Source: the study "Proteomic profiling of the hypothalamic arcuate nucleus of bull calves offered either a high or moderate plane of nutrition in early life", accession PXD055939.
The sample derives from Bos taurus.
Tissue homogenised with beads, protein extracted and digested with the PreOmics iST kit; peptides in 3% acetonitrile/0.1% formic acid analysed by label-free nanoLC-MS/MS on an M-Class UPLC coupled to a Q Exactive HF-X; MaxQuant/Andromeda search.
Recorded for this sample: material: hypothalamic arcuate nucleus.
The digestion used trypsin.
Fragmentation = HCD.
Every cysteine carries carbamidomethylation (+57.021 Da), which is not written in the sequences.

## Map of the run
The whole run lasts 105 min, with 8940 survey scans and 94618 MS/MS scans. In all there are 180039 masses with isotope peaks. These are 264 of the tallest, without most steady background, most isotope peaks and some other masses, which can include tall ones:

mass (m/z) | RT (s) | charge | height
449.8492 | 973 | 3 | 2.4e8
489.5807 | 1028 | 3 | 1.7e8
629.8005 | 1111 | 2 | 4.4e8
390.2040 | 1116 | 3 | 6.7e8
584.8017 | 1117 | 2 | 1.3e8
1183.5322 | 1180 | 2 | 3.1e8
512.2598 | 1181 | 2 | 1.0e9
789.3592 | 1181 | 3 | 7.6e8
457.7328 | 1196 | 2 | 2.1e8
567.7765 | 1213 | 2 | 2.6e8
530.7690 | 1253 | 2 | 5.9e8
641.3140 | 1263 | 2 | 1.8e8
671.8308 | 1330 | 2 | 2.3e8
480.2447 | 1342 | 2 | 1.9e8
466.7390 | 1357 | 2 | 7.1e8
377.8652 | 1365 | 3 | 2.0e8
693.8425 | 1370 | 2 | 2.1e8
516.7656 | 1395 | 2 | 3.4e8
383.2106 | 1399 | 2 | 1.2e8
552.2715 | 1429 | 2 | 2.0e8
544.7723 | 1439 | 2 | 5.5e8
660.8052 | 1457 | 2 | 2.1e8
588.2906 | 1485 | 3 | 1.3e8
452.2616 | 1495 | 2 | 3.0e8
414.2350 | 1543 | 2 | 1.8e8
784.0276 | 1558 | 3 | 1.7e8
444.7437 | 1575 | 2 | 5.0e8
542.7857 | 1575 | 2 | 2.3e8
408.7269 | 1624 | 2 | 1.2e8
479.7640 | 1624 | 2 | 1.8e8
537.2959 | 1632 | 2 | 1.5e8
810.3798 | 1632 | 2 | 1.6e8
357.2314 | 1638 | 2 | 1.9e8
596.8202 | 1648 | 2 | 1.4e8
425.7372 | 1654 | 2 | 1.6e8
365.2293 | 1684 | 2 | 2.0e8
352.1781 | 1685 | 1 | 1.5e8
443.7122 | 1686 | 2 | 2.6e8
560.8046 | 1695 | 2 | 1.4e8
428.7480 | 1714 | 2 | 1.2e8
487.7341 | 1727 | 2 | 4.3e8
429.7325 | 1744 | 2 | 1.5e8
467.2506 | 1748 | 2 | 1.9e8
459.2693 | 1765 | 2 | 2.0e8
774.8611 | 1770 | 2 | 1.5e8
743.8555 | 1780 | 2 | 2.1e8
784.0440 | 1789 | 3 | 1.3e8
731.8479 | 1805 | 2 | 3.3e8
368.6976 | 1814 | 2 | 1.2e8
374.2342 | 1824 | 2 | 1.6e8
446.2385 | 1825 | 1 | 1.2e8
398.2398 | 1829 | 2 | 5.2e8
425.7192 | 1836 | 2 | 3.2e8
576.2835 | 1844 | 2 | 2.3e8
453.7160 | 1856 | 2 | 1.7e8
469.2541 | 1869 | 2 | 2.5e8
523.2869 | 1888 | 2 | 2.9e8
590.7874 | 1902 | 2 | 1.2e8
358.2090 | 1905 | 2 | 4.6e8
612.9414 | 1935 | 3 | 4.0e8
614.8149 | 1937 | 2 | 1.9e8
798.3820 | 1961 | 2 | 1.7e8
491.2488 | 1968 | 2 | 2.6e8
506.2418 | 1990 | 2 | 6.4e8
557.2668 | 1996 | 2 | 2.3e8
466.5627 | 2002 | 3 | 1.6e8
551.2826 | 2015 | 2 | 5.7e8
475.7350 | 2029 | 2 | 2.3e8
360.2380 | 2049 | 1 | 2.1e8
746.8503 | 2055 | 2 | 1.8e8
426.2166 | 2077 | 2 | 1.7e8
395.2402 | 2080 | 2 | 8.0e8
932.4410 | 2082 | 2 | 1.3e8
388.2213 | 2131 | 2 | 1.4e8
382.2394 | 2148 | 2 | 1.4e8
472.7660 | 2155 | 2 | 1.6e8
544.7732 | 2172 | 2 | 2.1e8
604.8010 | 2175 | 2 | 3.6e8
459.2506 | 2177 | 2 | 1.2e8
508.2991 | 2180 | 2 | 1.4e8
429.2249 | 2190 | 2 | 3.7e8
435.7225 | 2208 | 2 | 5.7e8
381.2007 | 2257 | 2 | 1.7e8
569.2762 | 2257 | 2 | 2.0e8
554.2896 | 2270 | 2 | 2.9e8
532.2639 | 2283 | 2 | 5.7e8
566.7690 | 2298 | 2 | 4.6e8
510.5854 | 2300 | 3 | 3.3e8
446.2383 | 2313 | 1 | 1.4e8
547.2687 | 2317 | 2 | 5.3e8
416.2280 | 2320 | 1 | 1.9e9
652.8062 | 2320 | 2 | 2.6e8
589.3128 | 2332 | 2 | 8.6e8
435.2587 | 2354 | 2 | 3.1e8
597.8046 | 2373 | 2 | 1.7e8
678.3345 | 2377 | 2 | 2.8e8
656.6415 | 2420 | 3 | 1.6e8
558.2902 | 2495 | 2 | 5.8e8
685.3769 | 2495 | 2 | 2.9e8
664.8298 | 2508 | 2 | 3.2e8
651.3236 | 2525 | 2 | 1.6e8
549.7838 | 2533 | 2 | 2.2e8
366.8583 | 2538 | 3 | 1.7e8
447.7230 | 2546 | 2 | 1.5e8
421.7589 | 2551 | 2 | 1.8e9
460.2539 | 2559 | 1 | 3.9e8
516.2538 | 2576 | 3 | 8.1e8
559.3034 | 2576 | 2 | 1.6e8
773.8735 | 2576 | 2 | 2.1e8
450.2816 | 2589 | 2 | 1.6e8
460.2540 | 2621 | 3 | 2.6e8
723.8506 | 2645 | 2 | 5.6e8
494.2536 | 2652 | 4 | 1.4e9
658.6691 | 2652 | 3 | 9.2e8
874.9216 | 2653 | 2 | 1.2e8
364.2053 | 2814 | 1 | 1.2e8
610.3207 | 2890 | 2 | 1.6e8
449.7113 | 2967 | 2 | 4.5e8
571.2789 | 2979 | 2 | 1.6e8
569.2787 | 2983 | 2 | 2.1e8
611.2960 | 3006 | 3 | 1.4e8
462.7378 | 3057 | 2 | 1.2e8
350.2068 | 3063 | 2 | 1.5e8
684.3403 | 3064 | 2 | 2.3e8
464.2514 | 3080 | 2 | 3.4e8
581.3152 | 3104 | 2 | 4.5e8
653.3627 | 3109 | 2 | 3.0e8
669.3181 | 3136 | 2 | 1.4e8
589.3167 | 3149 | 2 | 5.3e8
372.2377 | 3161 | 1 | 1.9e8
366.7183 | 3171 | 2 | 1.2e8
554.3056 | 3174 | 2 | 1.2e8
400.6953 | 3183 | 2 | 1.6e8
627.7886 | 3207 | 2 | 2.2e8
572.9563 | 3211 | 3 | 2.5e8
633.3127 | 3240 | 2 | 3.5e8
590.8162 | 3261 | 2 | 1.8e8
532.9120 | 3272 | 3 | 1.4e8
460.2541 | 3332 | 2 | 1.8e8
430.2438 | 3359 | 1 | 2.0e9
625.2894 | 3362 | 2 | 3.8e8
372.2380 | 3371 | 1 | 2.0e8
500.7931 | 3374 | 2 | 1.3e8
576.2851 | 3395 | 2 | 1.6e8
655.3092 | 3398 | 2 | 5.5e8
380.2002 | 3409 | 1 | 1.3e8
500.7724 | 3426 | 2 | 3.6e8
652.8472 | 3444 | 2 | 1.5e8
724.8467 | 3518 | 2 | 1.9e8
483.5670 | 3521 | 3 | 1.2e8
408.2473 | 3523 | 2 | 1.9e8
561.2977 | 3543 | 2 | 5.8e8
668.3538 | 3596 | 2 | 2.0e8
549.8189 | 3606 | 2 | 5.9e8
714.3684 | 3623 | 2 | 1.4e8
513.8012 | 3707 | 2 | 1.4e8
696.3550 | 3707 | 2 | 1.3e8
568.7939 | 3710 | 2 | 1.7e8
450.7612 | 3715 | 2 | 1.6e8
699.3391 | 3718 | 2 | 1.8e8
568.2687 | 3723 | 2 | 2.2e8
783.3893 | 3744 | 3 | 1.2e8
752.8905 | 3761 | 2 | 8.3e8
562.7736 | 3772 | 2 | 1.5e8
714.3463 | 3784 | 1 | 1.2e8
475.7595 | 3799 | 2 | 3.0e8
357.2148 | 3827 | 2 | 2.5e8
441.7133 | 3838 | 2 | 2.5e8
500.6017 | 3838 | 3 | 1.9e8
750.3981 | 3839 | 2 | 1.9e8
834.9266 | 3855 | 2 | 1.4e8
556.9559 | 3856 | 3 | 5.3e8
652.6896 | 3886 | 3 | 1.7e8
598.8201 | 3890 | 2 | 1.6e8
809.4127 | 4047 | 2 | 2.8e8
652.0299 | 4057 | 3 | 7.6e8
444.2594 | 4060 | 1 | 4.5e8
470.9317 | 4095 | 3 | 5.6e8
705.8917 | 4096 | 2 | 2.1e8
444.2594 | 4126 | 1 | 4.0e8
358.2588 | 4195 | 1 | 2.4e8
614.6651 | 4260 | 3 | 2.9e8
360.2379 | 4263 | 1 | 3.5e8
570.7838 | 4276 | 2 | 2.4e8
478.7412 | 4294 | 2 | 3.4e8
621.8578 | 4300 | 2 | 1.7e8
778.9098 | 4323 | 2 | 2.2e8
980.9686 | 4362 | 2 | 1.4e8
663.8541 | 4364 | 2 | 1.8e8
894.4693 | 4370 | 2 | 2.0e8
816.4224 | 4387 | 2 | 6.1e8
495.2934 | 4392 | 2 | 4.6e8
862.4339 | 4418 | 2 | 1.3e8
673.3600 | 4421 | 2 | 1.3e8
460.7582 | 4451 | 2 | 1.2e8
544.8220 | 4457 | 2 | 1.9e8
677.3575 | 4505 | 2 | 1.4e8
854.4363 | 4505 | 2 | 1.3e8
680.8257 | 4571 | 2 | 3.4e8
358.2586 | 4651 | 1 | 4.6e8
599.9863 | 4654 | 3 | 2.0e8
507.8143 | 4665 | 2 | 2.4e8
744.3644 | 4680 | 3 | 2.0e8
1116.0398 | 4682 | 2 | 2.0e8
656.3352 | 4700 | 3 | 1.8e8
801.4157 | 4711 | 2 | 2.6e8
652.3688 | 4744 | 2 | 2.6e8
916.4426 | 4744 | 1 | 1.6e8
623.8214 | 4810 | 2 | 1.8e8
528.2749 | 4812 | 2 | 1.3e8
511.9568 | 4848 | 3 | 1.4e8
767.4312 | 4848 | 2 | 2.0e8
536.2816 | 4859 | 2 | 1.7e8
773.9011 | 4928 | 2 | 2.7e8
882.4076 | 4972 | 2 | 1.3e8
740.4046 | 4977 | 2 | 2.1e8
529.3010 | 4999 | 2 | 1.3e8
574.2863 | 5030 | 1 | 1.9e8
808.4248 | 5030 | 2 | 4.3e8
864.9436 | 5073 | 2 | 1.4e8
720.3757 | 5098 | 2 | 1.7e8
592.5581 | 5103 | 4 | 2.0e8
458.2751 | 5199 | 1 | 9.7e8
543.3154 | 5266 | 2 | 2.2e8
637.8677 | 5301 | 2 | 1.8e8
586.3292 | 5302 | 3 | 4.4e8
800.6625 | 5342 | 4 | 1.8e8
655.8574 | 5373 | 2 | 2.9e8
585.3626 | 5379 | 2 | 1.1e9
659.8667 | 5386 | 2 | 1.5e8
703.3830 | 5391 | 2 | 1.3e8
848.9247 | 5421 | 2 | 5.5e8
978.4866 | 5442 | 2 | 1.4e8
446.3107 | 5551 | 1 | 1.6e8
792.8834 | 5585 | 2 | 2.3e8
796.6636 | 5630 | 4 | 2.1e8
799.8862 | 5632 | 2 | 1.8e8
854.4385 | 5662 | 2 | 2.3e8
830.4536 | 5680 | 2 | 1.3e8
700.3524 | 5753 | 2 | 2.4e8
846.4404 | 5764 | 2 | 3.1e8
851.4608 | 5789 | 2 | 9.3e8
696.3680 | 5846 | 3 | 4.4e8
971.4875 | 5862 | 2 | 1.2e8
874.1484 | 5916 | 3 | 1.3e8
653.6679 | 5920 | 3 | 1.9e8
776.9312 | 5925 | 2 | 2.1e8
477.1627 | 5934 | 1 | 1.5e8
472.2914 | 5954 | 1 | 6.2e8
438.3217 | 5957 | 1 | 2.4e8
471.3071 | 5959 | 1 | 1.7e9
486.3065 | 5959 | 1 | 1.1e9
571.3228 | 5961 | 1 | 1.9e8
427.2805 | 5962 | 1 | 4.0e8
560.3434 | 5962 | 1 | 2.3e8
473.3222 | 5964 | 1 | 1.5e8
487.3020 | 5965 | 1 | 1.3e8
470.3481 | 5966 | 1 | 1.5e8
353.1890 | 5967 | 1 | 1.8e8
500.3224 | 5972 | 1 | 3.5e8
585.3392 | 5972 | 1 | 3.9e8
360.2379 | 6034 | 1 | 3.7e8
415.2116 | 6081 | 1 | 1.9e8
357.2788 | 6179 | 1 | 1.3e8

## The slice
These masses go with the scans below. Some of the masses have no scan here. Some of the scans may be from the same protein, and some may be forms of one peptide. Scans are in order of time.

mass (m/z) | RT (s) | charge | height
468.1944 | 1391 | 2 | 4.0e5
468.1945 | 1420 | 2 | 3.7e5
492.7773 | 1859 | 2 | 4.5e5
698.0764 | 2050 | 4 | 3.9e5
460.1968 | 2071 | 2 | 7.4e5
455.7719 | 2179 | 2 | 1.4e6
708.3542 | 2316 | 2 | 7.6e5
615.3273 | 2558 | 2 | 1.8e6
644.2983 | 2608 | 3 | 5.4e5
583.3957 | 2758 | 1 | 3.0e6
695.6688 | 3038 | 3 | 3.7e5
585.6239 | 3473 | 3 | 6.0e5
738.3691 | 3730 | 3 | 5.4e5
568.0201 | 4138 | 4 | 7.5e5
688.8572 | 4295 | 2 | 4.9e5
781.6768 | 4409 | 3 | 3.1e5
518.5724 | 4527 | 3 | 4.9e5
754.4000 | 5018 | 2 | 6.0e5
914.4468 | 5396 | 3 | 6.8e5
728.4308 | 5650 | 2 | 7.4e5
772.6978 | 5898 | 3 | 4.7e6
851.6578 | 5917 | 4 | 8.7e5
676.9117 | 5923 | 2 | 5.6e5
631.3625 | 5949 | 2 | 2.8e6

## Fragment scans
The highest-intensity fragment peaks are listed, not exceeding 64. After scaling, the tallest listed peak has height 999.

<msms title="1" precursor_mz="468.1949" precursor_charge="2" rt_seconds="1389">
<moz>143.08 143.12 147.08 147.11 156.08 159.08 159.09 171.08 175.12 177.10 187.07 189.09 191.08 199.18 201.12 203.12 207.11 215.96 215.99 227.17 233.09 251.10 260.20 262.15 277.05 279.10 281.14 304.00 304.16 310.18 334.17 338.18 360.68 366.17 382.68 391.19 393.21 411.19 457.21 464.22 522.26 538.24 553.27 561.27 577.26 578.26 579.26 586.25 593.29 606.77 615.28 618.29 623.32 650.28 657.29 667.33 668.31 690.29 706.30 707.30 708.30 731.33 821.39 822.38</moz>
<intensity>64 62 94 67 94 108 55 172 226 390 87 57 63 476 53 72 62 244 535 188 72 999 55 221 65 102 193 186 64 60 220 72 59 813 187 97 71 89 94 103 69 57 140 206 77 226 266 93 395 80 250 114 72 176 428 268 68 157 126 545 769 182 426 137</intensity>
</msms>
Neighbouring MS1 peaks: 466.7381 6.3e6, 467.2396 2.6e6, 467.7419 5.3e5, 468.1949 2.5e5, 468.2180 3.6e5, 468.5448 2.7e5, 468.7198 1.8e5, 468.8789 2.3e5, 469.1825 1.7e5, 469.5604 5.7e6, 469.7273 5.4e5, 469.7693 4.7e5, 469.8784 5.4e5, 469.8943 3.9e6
Peptide matches:
* DYAEM(+15.99)YK | 90%
Protein: Transporter (SLC6A17, F1N1Q2)
Marked peaks: y1 = 147.11 | a2 = 251.10 | b2 = 279.10 | y2 = 310.18 | y3 = 457.21 | y4-CH4SO = 522.26 | y4 = 586.25 | y5-CH4SO = 593.29 | y5 = 657.29

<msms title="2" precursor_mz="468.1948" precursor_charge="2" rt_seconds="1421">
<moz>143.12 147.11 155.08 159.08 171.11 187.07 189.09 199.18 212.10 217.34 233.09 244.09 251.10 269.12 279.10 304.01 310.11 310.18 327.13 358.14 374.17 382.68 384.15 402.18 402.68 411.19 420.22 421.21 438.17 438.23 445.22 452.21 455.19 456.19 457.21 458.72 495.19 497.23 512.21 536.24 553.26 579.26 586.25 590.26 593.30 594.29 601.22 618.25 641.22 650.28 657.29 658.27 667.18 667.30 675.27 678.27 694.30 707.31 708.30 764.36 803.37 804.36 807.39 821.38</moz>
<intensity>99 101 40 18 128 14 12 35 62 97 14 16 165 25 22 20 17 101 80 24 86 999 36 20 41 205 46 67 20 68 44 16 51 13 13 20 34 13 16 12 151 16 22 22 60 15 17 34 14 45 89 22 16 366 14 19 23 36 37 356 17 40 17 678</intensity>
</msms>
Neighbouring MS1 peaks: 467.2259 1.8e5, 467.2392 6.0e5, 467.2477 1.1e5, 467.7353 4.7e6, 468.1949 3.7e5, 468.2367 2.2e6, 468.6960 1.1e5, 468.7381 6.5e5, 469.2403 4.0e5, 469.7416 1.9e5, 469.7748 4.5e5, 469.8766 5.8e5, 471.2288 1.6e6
The same precursor as scan 1. Shared peaks include that scan's b2, y1, y2, y3, y4 and y5.
Peptide matches:
* DYAEM(+15.99)YK | 90%
Protein: Transporter (SLC6A17, F1N1Q2)
Marked peaks: y1 = 147.11 | a2 = 251.10 | b2 = 279.10 | y2 = 310.18 | y3 = 457.21 | y4 = 586.25 | y5-CH4SO = 593.30 | y5 = 657.29
Further peaks fit a co-eluting peptide: LGPNDQYK [z=2] - b2 = 171.11 | y3 = 438.23 | b5 = 497.23 | y4 = 553.26 | y5 = 667.30 | y6 = 764.36 | y7 = 821.38

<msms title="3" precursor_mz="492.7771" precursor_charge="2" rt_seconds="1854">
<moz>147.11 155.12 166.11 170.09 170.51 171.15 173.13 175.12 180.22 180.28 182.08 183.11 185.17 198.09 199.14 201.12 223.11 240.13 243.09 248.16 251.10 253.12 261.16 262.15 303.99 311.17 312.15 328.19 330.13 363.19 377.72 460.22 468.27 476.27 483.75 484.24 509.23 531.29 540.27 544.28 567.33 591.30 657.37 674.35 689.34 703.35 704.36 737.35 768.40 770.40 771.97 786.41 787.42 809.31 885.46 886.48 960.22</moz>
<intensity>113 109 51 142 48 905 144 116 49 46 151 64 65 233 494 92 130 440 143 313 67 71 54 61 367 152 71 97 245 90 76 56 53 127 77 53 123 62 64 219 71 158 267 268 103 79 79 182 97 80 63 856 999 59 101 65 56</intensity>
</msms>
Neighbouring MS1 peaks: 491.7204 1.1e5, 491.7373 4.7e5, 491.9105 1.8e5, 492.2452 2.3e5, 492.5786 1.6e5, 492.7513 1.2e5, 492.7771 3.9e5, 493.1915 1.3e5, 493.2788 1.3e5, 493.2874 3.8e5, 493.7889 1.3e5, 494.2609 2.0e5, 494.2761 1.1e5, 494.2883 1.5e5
Peptide matches:
* VVELSQGPR | 99%
Protein: Ubiquitin specific peptidase 35 (USP35, A0AAA9SJC0)
Marked peaks: a2 = 171.15 | y1 = 175.12 | b2 = 199.14 | b3 = 328.19 | y5 = 544.28 | y6 = 657.37 | y7-H2O = 768.40 | y7 = 786.41

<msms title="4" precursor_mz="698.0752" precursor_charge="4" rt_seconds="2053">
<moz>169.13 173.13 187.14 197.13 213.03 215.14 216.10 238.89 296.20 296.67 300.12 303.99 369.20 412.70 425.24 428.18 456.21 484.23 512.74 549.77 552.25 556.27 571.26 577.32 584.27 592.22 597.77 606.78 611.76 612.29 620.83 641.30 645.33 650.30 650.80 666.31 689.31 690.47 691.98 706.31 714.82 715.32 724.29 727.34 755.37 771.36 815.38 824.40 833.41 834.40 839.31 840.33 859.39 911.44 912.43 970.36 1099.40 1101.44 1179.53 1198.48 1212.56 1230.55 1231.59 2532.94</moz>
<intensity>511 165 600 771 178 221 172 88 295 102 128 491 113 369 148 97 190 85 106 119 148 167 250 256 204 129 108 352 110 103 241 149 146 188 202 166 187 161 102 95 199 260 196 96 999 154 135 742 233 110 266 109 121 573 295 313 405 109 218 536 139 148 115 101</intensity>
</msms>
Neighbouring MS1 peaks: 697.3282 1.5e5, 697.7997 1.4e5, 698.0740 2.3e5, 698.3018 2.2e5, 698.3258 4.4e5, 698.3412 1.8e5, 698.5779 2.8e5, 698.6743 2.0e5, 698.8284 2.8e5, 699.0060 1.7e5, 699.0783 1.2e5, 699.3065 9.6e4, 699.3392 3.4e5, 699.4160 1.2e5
Peptide matches:
* TITSAHSSSTSTSIESDSVSPGVSDHGR | 90%
Protein: ARFGEF family member 3 (ARFGEF3, E1BPS4)
Marked peaks: a2 = 187.14 | b2-H2O = 197.13 | b2 = 215.14 | y3 = 369.20 | y8²⁺ = 412.70 | y9²⁺ = 456.21 | y4 = 484.23 | y5 = 571.26 | y12-H2O²⁺ = 597.77 | y12²⁺ = 606.78 | y13-H2O²⁺ = 641.30 | y13²⁺ = 650.30 | y13²⁺ M+1 = 650.80 | y14-NH3²⁺ = 706.31 | y14²⁺ = 714.82 | y14²⁺ M+1 = 715.32 | y7 = 727.34 | y15²⁺ = 771.36 | y8 = 824.40 | y9 = 911.44 | y12 = 1212.56 | b13-H2O = 1230.55

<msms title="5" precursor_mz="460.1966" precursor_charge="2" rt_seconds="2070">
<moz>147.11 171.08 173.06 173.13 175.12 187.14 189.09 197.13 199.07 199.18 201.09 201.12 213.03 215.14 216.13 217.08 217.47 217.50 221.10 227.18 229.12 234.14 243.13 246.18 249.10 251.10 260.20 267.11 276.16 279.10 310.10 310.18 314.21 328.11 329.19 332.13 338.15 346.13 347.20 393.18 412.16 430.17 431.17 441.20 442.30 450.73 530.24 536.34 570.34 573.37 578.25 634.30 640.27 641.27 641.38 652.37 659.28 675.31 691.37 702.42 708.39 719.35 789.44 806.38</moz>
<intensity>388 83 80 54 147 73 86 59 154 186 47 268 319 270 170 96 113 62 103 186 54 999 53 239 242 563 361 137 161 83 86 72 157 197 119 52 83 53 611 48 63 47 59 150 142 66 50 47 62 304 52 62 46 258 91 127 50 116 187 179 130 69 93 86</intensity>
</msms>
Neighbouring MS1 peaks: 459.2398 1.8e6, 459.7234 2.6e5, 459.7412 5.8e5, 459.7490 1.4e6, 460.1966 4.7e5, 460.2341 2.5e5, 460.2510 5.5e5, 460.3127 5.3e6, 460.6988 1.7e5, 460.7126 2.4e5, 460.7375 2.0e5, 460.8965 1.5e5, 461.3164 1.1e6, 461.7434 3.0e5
Compared with scan 2, the neutral mass is about 16.00 Da lighter. The peaks in common include scan 2's b2, y1 and y2.
Peptide matches:
* DYAEMYK | 80%
Protein: Transporter (SLC6A17, F1N1Q2), if the peptide is right
Marked peaks: y1 = 147.11 | a2 = 251.10 | b2 = 279.10 | y2 = 310.18 | b3-H2O = 332.13
Further peaks fit a co-eluting peptide: ESELLATR [z=2] - y1 = 175.12 | b2 = 217.08 | y2 = 276.16 | b3 = 346.13 | y5 = 573.37 | y6 = 702.42 | y7 = 789.44

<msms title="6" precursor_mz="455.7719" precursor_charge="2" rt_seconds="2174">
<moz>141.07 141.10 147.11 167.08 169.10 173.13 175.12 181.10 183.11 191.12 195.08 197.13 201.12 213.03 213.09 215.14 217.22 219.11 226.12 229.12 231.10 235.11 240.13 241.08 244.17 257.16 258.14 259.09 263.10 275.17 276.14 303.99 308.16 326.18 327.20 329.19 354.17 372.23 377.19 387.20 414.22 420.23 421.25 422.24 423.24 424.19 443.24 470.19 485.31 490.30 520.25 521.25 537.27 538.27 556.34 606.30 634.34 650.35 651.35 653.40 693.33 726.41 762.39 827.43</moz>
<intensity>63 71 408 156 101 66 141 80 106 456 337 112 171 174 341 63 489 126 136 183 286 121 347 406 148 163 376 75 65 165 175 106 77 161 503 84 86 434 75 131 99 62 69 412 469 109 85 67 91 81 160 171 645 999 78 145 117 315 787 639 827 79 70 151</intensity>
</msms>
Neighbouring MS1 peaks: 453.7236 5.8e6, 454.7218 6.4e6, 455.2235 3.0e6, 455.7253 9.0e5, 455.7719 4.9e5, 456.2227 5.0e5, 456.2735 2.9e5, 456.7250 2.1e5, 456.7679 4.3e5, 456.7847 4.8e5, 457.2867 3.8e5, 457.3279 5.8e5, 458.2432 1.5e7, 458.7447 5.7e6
Peptide matches:
* GTVPALPQK | 99%
Protein: Treacle ribosome biogenesis factor 1 (TCOF1, E1BHU1)
Marked peaks: b2-H2O = 141.07 | y1 = 147.11 | b3-H2O = 240.13 | y2-H2O = 257.16 | b3 = 258.14 | y2 = 275.17 | y6²⁺ = 327.20 | y3 = 372.23 | y4 = 485.31 | y5 = 556.34 | y6 = 653.40
Further peaks fit a co-eluting peptide: AFSYNGPR [z=2] - y1 = 175.12 | b2 = 219.11 | y3 = 329.19 | y4 = 443.24 | y5 = 606.30 | y6 = 693.33

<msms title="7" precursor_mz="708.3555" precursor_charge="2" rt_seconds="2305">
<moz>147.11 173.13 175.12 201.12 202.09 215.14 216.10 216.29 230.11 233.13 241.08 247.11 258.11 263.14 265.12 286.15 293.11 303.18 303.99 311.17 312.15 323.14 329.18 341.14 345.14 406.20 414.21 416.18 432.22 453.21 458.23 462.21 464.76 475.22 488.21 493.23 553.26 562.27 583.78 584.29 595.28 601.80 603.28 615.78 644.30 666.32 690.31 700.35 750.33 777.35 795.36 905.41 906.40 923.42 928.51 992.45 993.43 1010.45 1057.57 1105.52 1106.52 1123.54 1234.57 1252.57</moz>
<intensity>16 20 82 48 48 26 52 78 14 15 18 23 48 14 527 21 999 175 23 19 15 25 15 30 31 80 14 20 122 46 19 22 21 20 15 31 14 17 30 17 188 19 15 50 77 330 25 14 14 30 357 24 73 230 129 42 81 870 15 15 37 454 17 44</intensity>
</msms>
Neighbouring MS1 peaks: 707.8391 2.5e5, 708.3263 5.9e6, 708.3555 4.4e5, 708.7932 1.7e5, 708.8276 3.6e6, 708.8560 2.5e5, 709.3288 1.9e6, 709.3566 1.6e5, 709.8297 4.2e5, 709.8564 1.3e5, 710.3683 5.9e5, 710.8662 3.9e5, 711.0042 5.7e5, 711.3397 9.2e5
Peptide matches:
* ETQEPSDAIAQVK | 85%
Protein: ARFGEF family member 3 (ARFGEF3, E1BPS4)
Marked peaks: y1 = 147.11 | b3-H2O = 341.14 | y9²⁺ = 464.76 | b4 = 488.21 | y9 = 928.51 | y10 = 1057.57 | b12-NH3 = 1252.57
Further peaks fit a co-eluting peptide: YEISQEAYEQR [z=2] - y1 = 175.12 | b2 = 293.11 | y2 = 303.18 | b3 = 406.20 | y3 = 432.22 | b4 = 493.23 | y4 = 595.28 | y5 = 666.32 | b6 = 750.33 | y6 = 795.36 | y7 = 923.42 | y8 = 1010.45 | y9 = 1123.54

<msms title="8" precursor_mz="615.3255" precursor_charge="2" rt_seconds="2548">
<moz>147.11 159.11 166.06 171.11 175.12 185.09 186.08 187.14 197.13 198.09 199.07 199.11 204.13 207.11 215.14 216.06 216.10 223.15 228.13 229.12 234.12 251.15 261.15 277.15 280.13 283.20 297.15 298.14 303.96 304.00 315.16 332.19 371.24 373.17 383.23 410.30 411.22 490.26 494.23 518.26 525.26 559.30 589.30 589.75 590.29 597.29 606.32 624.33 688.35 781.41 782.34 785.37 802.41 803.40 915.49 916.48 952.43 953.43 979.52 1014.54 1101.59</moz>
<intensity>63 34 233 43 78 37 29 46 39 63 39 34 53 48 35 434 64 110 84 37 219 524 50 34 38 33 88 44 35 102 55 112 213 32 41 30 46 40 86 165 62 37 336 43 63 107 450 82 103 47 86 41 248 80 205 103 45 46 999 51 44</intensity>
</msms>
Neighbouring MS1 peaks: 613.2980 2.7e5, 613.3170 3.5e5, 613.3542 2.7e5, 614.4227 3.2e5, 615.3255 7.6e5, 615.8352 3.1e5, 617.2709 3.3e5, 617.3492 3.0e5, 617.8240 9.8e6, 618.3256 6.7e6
Peptide matches:
* QSVLNVAGEAGGK | 99%
Protein: Transporter (SLC6A17, F1N1Q2)
Marked peaks: y1 = 147.11 | int. AGG = 186.08 | b2-H2O = 198.09 | b2-NH3 = 199.07 | y2 = 204.13 | b2 = 216.10 | int. VAG = 228.13 | y3 = 261.15 | b3-H2O = 297.15 | b3-NH3 = 298.14 | b3 = 315.16 | y4 = 332.19 | b4-NH3 = 411.22 | y6 = 518.26 | b5-NH3 = 525.26 | y7 = 589.30 | precursor-H2O²⁺ = 606.32 | b6-NH3 = 624.33 | y8 = 688.35 | y9-NH3 = 785.37 | y9 = 802.41 | y10 = 915.49 | y12 = 1101.59

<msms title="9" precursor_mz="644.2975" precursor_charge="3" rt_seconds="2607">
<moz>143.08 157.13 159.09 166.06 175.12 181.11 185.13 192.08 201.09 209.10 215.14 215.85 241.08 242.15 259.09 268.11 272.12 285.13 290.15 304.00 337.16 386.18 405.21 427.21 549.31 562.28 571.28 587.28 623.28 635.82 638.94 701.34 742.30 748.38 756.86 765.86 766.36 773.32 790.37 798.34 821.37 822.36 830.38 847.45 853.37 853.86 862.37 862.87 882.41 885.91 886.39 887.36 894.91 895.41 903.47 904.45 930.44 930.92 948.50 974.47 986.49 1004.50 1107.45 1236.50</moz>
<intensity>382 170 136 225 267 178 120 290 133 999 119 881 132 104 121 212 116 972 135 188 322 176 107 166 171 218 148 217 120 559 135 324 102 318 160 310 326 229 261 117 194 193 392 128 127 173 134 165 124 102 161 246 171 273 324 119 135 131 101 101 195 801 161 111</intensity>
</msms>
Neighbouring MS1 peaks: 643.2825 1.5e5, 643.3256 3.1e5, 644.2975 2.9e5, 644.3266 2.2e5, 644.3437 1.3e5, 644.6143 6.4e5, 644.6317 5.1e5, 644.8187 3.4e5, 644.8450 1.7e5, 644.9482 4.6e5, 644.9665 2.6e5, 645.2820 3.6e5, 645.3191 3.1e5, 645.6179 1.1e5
Peptide matches:
* AAEEELDAEDRPAWNSK | 90%
Protein: Transporter (SLC6A17, F1N1Q2)
Marked peaks: b2 = 143.08 | imm W = 159.09 | b3 = 272.12 | y10²⁺ = 587.28 | y12²⁺ = 701.34 | y13-H2O²⁺ = 756.86 | y13²⁺ = 765.86 | y14-H2O²⁺ = 821.37 | y14²⁺ = 830.38 | y15-H2O²⁺ = 885.91 | y15-NH3²⁺ = 886.39 | y15²⁺ = 894.91 | y15²⁺ M+1 = 895.41 | y16²⁺ = 930.44

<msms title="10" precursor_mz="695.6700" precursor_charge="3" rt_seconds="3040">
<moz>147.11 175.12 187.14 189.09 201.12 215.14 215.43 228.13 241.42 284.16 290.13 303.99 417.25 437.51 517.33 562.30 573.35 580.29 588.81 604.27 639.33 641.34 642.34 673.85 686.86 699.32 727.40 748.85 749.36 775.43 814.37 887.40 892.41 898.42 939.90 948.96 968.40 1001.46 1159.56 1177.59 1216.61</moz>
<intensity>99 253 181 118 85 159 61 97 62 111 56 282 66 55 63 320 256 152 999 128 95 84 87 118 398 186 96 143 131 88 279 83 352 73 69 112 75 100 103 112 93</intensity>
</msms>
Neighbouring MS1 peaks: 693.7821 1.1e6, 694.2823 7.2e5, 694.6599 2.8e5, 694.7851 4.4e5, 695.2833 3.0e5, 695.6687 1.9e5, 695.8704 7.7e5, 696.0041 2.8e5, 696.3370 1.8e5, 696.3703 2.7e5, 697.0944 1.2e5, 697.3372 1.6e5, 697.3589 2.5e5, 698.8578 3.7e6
Peptide matches:
* STIGVMVTASHNPEEDNGVK | 90%
Protein: Phosphoacetylglucosamine mutase (PGM3, A0A3Q1LUV2)
Marked peaks: y1 = 147.11 | b2 = 189.09 | b3-H2O = 284.16 | y4 = 417.25 | y11-H2O²⁺ = 604.27 | b13-H2O²⁺ = 639.33 | y13²⁺ = 699.32 | y14²⁺ = 748.85 | y15²⁺ = 814.37 | y8 = 887.40 | y17²⁺ = 892.41 | y18²⁺ = 948.96 | y9 = 1001.46

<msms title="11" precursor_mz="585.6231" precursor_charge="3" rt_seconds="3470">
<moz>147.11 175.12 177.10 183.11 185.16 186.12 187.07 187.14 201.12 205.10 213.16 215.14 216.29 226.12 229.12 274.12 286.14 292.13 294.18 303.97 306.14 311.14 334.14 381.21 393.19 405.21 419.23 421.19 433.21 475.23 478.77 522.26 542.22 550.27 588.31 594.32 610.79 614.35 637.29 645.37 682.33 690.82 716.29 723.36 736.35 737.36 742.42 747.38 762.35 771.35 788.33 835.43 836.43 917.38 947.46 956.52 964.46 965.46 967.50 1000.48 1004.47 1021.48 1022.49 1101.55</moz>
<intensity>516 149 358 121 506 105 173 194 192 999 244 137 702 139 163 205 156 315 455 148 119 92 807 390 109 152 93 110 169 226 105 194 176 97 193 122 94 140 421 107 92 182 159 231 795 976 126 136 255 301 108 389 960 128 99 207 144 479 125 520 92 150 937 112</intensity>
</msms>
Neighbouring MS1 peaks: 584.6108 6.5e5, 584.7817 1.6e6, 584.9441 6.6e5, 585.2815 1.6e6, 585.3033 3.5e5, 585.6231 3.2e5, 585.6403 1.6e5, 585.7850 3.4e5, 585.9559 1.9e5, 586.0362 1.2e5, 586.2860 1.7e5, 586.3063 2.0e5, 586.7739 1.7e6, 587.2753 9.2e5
Peptide matches:
* VLSSEHTPWELGNER with an M+1 precursor | 90%
Protein: ARFGEF family member 3 (ARFGEF3, E1BPS4)
Marked peaks: y1 = 175.12 | a2 = 185.16 | b2 = 213.16 | y4 = 475.23 | y5 = 588.31 | y10-H2O²⁺ = 610.79 | b7-H2O = 736.35 | b7-H2O M+1 = 737.36 | y13-H2O²⁺ = 762.35 | y13²⁺ = 771.35 | y8 = 1000.48

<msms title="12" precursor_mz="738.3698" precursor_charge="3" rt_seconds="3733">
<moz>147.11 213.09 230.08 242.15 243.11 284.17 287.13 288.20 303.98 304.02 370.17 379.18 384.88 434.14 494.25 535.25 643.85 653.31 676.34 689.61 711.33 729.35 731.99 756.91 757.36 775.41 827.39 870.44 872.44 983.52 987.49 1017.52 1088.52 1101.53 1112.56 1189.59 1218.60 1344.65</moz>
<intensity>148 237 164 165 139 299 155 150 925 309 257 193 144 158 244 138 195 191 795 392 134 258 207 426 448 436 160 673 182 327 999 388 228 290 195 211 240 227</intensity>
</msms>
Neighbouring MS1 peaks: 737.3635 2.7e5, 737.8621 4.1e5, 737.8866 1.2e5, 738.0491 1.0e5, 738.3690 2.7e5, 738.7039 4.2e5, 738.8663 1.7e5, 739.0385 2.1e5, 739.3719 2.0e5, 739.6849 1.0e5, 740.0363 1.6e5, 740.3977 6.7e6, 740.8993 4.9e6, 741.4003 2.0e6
Peptide matches:
* QRQENTIIENPDVPQEFR | 90%
Protein: ARFGEF family member 3 (ARFGEF3, E1BPS4)
Marked peaks: int. PD = 213.09 | b6-H2O²⁺ = 370.17 | b6²⁺ = 379.18 | y8²⁺ = 494.25 | y5 = 676.34 | b12-NH3²⁺ = 711.33 | b6 = 757.36 | y6 = 775.41 | b7 = 870.44 | y7-H2O = 872.44 | b8 = 983.52 | y8 = 987.49 | y9 = 1101.53 | b9 = 1112.56

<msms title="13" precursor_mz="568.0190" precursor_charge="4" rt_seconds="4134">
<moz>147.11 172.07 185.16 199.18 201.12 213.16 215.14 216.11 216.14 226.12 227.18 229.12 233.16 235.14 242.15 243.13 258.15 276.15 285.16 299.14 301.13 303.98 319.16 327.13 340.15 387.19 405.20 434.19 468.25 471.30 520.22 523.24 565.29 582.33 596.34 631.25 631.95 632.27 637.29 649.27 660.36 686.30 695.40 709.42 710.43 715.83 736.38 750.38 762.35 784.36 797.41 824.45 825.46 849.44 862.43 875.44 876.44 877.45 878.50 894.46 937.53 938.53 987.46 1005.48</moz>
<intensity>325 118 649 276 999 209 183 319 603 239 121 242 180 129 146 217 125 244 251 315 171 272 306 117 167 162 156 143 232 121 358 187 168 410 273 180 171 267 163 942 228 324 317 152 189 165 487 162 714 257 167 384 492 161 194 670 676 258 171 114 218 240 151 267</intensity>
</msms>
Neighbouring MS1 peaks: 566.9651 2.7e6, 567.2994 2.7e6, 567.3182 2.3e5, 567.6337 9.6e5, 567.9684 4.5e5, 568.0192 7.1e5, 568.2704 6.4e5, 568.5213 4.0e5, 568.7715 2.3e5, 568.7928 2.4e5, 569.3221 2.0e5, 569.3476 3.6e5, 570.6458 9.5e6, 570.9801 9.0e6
Peptide matches:
* IVYYYHDADGQFHLIDGDK | 99%
Protein: Phosphoacetylglucosamine mutase (PGM3, A0A3Q1LUV2)
Marked peaks: y1 = 147.11 | a2 = 185.16 | b2 = 213.16 | y3 = 319.16 | y4 = 434.19 | y14³⁺ = 523.24 | y10²⁺ = 565.29 | y16³⁺ = 631.95 | y6 = 660.36 | y17³⁺ = 686.30 | y13²⁺ = 715.83 | y14²⁺ = 784.36 | y7 = 797.41
Further peaks fit a co-eluting peptide: DIKPQLELIEDEEK [z=3] - b2 = 229.12 | y2 = 276.15 | y3 = 405.20 | y4 = 520.22 | b5 = 582.33 | y5 = 649.27 | b6 = 695.40 | y6 = 762.35 | b7 = 824.45

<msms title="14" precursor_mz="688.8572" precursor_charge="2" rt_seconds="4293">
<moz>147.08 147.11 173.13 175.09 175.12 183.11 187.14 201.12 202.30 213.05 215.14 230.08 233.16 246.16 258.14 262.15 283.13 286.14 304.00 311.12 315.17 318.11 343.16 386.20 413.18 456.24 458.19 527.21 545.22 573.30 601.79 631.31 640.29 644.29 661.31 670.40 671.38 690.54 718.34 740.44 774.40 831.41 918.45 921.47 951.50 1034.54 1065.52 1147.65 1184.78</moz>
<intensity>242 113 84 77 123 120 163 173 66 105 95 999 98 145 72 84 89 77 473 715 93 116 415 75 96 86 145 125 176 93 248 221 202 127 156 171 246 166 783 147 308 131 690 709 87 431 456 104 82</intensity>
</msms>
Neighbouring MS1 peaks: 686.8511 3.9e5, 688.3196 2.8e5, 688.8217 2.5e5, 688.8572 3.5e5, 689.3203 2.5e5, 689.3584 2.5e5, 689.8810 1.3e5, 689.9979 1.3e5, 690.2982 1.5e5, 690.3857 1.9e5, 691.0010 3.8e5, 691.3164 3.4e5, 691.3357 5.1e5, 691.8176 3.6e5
Peptide matches:
* DNILFLQEQEK | 99%
Protein: Ubiquitin specific peptidase 35 (USP35, A0AAA9SJC0)
Marked peaks: y1 = 147.11 | b2-NH3 = 213.05 | b2 = 230.08 | y2-H2O = 258.14 | a3 = 315.17 | b3 = 343.16 | y3-H2O = 386.20 | b4 = 456.24 | y5-NH3 = 644.29 | y5 = 661.31 | y6 = 774.40 | y7 = 921.47 | y8 = 1034.54 | y9 = 1147.65

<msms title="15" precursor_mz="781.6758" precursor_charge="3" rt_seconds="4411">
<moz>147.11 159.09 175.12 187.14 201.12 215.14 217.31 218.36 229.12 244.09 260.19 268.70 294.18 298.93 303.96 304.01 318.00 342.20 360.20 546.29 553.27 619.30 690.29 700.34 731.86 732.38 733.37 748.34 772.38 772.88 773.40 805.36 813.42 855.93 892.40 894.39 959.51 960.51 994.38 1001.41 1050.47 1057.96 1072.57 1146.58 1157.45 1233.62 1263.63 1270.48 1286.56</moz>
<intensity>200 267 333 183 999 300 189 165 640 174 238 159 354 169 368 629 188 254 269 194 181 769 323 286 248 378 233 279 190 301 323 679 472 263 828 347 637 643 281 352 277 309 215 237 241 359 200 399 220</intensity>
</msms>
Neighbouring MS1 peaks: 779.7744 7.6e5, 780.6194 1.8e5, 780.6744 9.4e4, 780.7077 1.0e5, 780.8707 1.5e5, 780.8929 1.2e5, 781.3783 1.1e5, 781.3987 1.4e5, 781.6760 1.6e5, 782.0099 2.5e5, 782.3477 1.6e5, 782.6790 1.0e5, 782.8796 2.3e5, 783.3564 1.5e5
Peptide matches:
* DLLGCFHSGTESFSGEGCQVR | 90%
Protein: ARFGEF family member 3 (ARFGEF3, E1BPS4)
Marked peaks: y1 = 175.12 | a2 = 201.12 | b2 = 229.12 | int. GEG = 244.09 | b3 = 342.20 | y5 = 619.30 | y6 = 748.34 | y7 = 805.36 | y8 = 892.40 | y18²⁺ = 1001.41 | y19²⁺ = 1057.96 | b12-H2O = 1286.56

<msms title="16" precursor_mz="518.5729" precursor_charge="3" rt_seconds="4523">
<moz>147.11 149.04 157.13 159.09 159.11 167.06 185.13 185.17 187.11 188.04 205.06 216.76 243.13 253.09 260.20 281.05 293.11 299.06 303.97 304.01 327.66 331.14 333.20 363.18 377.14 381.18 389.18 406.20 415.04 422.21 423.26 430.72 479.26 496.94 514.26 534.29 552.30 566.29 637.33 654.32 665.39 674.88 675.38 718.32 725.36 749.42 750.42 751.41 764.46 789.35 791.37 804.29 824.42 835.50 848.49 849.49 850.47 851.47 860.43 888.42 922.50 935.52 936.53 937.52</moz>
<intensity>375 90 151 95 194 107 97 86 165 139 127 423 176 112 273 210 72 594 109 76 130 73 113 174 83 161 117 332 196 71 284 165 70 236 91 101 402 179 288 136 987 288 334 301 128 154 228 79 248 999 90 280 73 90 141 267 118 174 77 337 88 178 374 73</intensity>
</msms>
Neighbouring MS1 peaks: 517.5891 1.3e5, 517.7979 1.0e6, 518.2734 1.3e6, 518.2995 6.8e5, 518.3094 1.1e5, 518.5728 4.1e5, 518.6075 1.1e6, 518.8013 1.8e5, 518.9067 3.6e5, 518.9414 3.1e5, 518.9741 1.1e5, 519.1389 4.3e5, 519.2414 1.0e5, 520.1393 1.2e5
Peptide matches:
* DHSYWDIASANFK | 90%
Protein: ARFGEF family member 3 (ARFGEF3, E1BPS4)
Marked peaks: y1 = 147.11 | imm W = 159.09 | b2 = 253.09 | y4 = 479.26 | y5 = 566.29 | y6 = 637.33 | y7 = 750.42 | b6 = 804.29
Further peaks fit a co-eluting peptide: GM(+15.99)LREDAVLEYLK [z=3] - b2 = 205.06 | y2 = 260.20 | y3 = 423.26 | y4 = 552.30 | y5 = 665.39 | b6 = 718.32 | y6 = 764.46 | b7 = 789.35 | y7 = 835.50 | b8 = 888.42

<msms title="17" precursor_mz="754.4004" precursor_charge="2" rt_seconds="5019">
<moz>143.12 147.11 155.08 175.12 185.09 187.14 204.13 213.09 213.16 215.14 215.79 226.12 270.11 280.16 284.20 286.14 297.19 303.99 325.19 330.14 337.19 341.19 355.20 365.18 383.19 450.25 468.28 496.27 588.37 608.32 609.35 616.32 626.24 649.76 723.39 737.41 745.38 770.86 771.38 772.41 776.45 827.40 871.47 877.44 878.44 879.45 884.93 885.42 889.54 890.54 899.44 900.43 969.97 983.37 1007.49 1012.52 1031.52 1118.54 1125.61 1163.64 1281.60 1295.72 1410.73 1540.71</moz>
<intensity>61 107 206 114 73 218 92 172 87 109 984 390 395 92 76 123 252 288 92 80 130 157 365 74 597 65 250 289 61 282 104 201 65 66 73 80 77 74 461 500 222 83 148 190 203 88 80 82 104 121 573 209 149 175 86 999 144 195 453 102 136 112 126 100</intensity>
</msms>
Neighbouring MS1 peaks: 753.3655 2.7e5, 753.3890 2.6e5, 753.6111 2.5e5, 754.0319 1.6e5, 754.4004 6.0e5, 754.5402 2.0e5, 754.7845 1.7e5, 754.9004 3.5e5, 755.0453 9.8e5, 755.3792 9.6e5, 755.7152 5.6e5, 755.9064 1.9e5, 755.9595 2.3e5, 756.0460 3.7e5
Peptide matches:
* PDGLILQYGTAGFR | 99%
Protein: Phosphoacetylglucosamine mutase (PGM3, A0A3Q1LUV2)
Marked peaks: y1 = 175.12 | a2 = 185.09 | b2 = 213.09 | b3 = 270.11 | int. GLI = 284.20 | int. DGL = 286.14 | a4 = 355.20 | b4-H2O = 365.18 | b4 = 383.19 | y4 = 450.25 | a5 = 468.28 | b5 = 496.27 | y6 = 608.32 | y7 = 771.38 | y8 = 899.44 | y9 = 1012.52 | y10 = 1125.61 | y12 = 1295.72 | y13 = 1410.73

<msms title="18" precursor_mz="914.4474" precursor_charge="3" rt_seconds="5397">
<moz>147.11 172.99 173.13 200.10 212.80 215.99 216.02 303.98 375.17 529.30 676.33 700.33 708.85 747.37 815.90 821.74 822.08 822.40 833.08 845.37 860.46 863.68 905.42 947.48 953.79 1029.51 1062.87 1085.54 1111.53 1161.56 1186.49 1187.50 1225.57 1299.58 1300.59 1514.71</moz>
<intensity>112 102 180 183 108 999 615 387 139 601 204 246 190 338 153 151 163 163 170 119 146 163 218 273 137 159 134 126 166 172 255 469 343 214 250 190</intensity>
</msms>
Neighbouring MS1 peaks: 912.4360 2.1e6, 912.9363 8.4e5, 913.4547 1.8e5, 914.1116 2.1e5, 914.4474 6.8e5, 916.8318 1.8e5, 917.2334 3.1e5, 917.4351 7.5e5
Peptide matches:
* ASQSQLFHSVTETVDYSLAM(+15.99)PGEVK with an M+1 precursor | 90%
Protein: ARFGEF family member 3 (ARFGEF3, E1BPS4)
Marked peaks: y1 = 147.11 | y5 = 529.30 | y6 = 676.33 | b13-NH3²⁺ = 700.33 | b13²⁺ = 708.85 | y7 = 747.37 | b15²⁺ = 815.90 | y8 = 860.46 | y9 = 947.48 | b10 = 1085.54 | y20-NH3²⁺ = 1111.53 | y11 = 1225.57

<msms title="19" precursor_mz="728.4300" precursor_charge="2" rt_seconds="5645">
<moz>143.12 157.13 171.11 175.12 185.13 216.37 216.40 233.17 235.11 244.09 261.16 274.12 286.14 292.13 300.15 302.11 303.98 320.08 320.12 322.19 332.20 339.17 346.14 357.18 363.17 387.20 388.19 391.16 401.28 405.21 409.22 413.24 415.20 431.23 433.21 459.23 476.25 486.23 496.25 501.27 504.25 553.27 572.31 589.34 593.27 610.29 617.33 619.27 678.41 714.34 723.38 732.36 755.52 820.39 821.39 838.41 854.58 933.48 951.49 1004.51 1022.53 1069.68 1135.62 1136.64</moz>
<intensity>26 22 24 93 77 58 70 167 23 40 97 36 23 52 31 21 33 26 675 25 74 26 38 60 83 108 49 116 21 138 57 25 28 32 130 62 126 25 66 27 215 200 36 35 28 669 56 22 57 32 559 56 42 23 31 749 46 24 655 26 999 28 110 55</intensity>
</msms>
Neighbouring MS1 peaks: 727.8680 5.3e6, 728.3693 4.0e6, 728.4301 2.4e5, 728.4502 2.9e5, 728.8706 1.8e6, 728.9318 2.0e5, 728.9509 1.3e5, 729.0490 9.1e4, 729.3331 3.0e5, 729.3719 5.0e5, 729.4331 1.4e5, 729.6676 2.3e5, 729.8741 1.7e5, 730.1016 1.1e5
Peptide matches:
* GLSESQVQLLLLR | 90%
Protein: ARFGEF family member 3 (ARFGEF3, E1BPS4)
Marked peaks: a2 = 143.12 | b2 = 171.11 | y1 = 175.12 | y3 = 401.28 | y6 = 755.52 | y7 = 854.58 | y9 = 1069.68
Further peaks fit a co-eluting peptide: GDFIALDLGGSSFR [z=2] - b3 = 320.12 | y2 = 322.19 | y3 = 409.22 | b4 = 433.21 | y4 = 496.25 | b5 = 504.25 | y5 = 553.27 | y6 = 610.29 | b6 = 617.33 | y7 = 723.38 | b7 = 732.36 | y8 = 838.41 | y9 = 951.49 | y10 = 1022.53 | y11 = 1135.62

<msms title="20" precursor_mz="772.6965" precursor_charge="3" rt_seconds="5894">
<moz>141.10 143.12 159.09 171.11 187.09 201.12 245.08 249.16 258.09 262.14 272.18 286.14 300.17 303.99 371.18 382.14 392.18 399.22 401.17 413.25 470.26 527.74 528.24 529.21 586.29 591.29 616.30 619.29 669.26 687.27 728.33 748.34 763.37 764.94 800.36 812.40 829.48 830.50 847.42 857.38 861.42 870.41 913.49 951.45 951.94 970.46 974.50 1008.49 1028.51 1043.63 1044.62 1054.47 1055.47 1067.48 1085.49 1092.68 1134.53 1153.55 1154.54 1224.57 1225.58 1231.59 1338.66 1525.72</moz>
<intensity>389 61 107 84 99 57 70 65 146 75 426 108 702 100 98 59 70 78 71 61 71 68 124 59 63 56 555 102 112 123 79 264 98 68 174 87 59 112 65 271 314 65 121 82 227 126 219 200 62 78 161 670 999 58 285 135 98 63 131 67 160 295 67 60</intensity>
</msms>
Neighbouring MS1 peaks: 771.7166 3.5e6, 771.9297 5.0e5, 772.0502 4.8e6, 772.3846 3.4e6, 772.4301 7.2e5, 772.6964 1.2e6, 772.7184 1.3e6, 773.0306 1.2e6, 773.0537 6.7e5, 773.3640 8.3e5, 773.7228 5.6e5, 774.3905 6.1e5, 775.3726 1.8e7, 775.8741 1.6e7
Peptide matches:
* EDHFSALGLDPCLLEDELDK | 99%
Protein: Transporter (SLC6A17, F1N1Q2)
Marked peaks: b2 = 245.08 | y2 = 262.14 | int. GLD = 286.14 | b3 = 382.14 | b4 = 529.21 | y10²⁺ = 616.30 | y5 = 619.29 | b6-H2O = 669.26 | b6 = 687.27 | b13²⁺ = 728.33 | y6 = 748.34 | b7 = 800.36 | b8 = 857.38 | y7 = 861.42 | b9 = 970.46 | y8 = 974.50 | b10-H2O = 1067.48 | b10 = 1085.49 | y9 = 1134.53 | y10 = 1231.59

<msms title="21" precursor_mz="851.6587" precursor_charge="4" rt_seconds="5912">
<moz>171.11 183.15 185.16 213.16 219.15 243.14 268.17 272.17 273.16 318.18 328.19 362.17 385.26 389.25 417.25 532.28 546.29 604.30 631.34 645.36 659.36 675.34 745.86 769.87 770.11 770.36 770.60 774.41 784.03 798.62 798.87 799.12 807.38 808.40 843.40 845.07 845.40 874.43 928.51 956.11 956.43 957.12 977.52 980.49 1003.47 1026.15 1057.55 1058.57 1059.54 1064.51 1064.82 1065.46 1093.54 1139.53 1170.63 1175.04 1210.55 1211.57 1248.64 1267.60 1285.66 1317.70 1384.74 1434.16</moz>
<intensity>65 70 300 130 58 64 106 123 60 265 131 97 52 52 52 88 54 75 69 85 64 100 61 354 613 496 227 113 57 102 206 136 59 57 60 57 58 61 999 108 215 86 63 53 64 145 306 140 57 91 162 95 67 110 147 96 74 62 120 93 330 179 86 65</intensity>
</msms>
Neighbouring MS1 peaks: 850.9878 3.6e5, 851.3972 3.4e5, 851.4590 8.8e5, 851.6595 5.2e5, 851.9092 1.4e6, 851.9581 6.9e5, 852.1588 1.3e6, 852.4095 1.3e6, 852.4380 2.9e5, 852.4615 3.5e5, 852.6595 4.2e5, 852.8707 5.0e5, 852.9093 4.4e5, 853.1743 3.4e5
Peptide matches:
* LVDPLGEM(+15.99)LAASWEEHATCLANAEEQHLPR | 90%
Protein: Phosphoacetylglucosamine mutase (PGM3, A0A3Q1LUV2)
Marked peaks: a2 = 185.16 | b2 = 213.16 | int. PLG = 268.17 | y2 = 272.17 | b3 = 328.19 | y3 = 385.26 | y13²⁺ = 769.87 | y28⁴⁺ = 798.62 | y28⁴⁺ M+1 = 798.87 | y28⁴⁺ M+2 = 799.12 | y21³⁺ = 807.38 | y22³⁺ = 845.07 | y25³⁺ = 956.11 | y25³⁺ M+1 = 956.43 | y27³⁺ = 1026.15 | y9 = 1093.54 | y19²⁺ = 1139.53 | y20²⁺ = 1175.04 | y21²⁺ = 1210.55
Further peaks fit a co-eluting peptide: AVFVDLEPTVIDEVR [z=2] - b2 = 171.11 | b3 = 318.18 | b4 = 417.25 | b5 = 532.28 | y5 = 631.34 | b6 = 645.36 | b7 = 774.41 | y8 = 928.51 | y9 = 1057.55 | y10 = 1170.63 | y11 = 1285.66 | y12 = 1384.74

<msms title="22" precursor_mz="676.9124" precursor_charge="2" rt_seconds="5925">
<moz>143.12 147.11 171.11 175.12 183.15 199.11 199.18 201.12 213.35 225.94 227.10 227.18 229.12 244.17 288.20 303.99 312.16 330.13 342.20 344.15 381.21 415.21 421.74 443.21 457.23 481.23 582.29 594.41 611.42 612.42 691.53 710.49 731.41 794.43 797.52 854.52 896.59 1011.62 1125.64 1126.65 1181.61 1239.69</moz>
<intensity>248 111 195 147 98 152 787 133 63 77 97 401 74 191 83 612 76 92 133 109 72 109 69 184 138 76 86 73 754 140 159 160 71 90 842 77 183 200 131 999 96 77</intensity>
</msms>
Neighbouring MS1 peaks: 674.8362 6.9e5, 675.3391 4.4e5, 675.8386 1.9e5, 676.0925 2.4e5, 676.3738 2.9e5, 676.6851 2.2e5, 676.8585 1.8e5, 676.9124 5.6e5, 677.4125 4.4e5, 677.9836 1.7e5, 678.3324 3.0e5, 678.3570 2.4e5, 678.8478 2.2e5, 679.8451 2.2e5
Peptide matches:
* ILDDVSVPLLLR | 99%
Protein: Ubiquitin specific peptidase 35 (USP35, A0AAA9SJC0)
Marked peaks: y1 = 175.12 | a2 = 199.18 | int. LD-CO = 201.12 | b2 = 227.18 | int. LD = 229.12 | y2 = 288.20 | int. DDV = 330.13 | b3 = 342.20 | int. LDD = 344.15 | int. LDDV = 443.21 | b4 = 457.23 | y5 = 611.42 | y6 = 710.49 | y7 = 797.52 | y8 = 896.59 | y9 = 1011.62 | y10 = 1126.65

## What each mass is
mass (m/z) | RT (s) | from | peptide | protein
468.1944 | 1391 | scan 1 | DYAEM(+15.99)YK | SLC6A17
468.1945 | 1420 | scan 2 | DYAEM(+15.99)YK | SLC6A17
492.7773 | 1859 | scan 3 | VVELSQGPR | USP35
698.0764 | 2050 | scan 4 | TITSAHSSSTSTSIESDSVSPGVSDHGR | ARFGEF3
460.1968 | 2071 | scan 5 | DYAEMYK (uncertain) | SLC6A17, if the peptide is right
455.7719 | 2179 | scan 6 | GTVPALPQK | TCOF1
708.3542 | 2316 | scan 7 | ETQEPSDAIAQVK | ARFGEF3
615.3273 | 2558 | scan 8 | QSVLNVAGEAGGK | SLC6A17
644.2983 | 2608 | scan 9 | AAEEELDAEDRPAWNSK | SLC6A17
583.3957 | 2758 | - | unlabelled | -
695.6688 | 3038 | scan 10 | STIGVMVTASHNPEEDNGVK | PGM3
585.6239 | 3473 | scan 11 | VLSSEHTPWELGNER with an M+1 precursor | ARFGEF3
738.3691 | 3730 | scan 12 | QRQENTIIENPDVPQEFR | ARFGEF3
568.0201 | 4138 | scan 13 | IVYYYHDADGQFHLIDGDK | PGM3
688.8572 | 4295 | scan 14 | DNILFLQEQEK | USP35
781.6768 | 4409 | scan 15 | DLLGCFHSGTESFSGEGCQVR | ARFGEF3
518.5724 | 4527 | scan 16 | DHSYWDIASANFK | ARFGEF3
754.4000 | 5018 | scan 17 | PDGLILQYGTAGFR | PGM3
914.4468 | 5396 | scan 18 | ASQSQLFHSVTETVDYSLAM(+15.99)PGEVK with an M+1 precursor | ARFGEF3
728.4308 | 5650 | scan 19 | GLSESQVQLLLLR | ARFGEF3
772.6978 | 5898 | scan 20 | EDHFSALGLDPCLLEDELDK | SLC6A17
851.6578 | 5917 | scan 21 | LVDPLGEM(+15.99)LAASWEEHATCLANAEEQHLPR | PGM3
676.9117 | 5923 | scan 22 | ILDDVSVPLLLR | USP35
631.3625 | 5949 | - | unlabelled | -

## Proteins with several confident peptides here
- Scans 1, 2, 8, 9 and 20: 4 peptides of Transporter (SLC6A17, F1N1Q2). These scans cover residues 35-47, 50-66, 401-407 and 414-433 of its 727 residues. Scan 5 may belong here too.
- Scans 3, 14 and 22: 3 peptides of Ubiquitin specific peptidase 35 (USP35, A0AAA9SJC0). These scans cover residues 868-876, 897-908 and 1031-1041 of its 1092 residues.
- Scans 4, 7, 11, 12, 15, 16, 18 and 19: 8 peptides of ARFGEF family member 3 (ARFGEF3, E1BPS4). These scans cover residues 176-193, 276-303, 445-457, 485-499, 955-967, 1146-1170, 1517-1529 and 1623-1643 of its 2176 residues.
- Scans 10, 13, 17 and 21: 4 peptides of Phosphoacetylglucosamine mutase (PGM3, A0A3Q1LUV2). These scans cover residues 197-210, 236-285 and 463-481 of its 723 residues.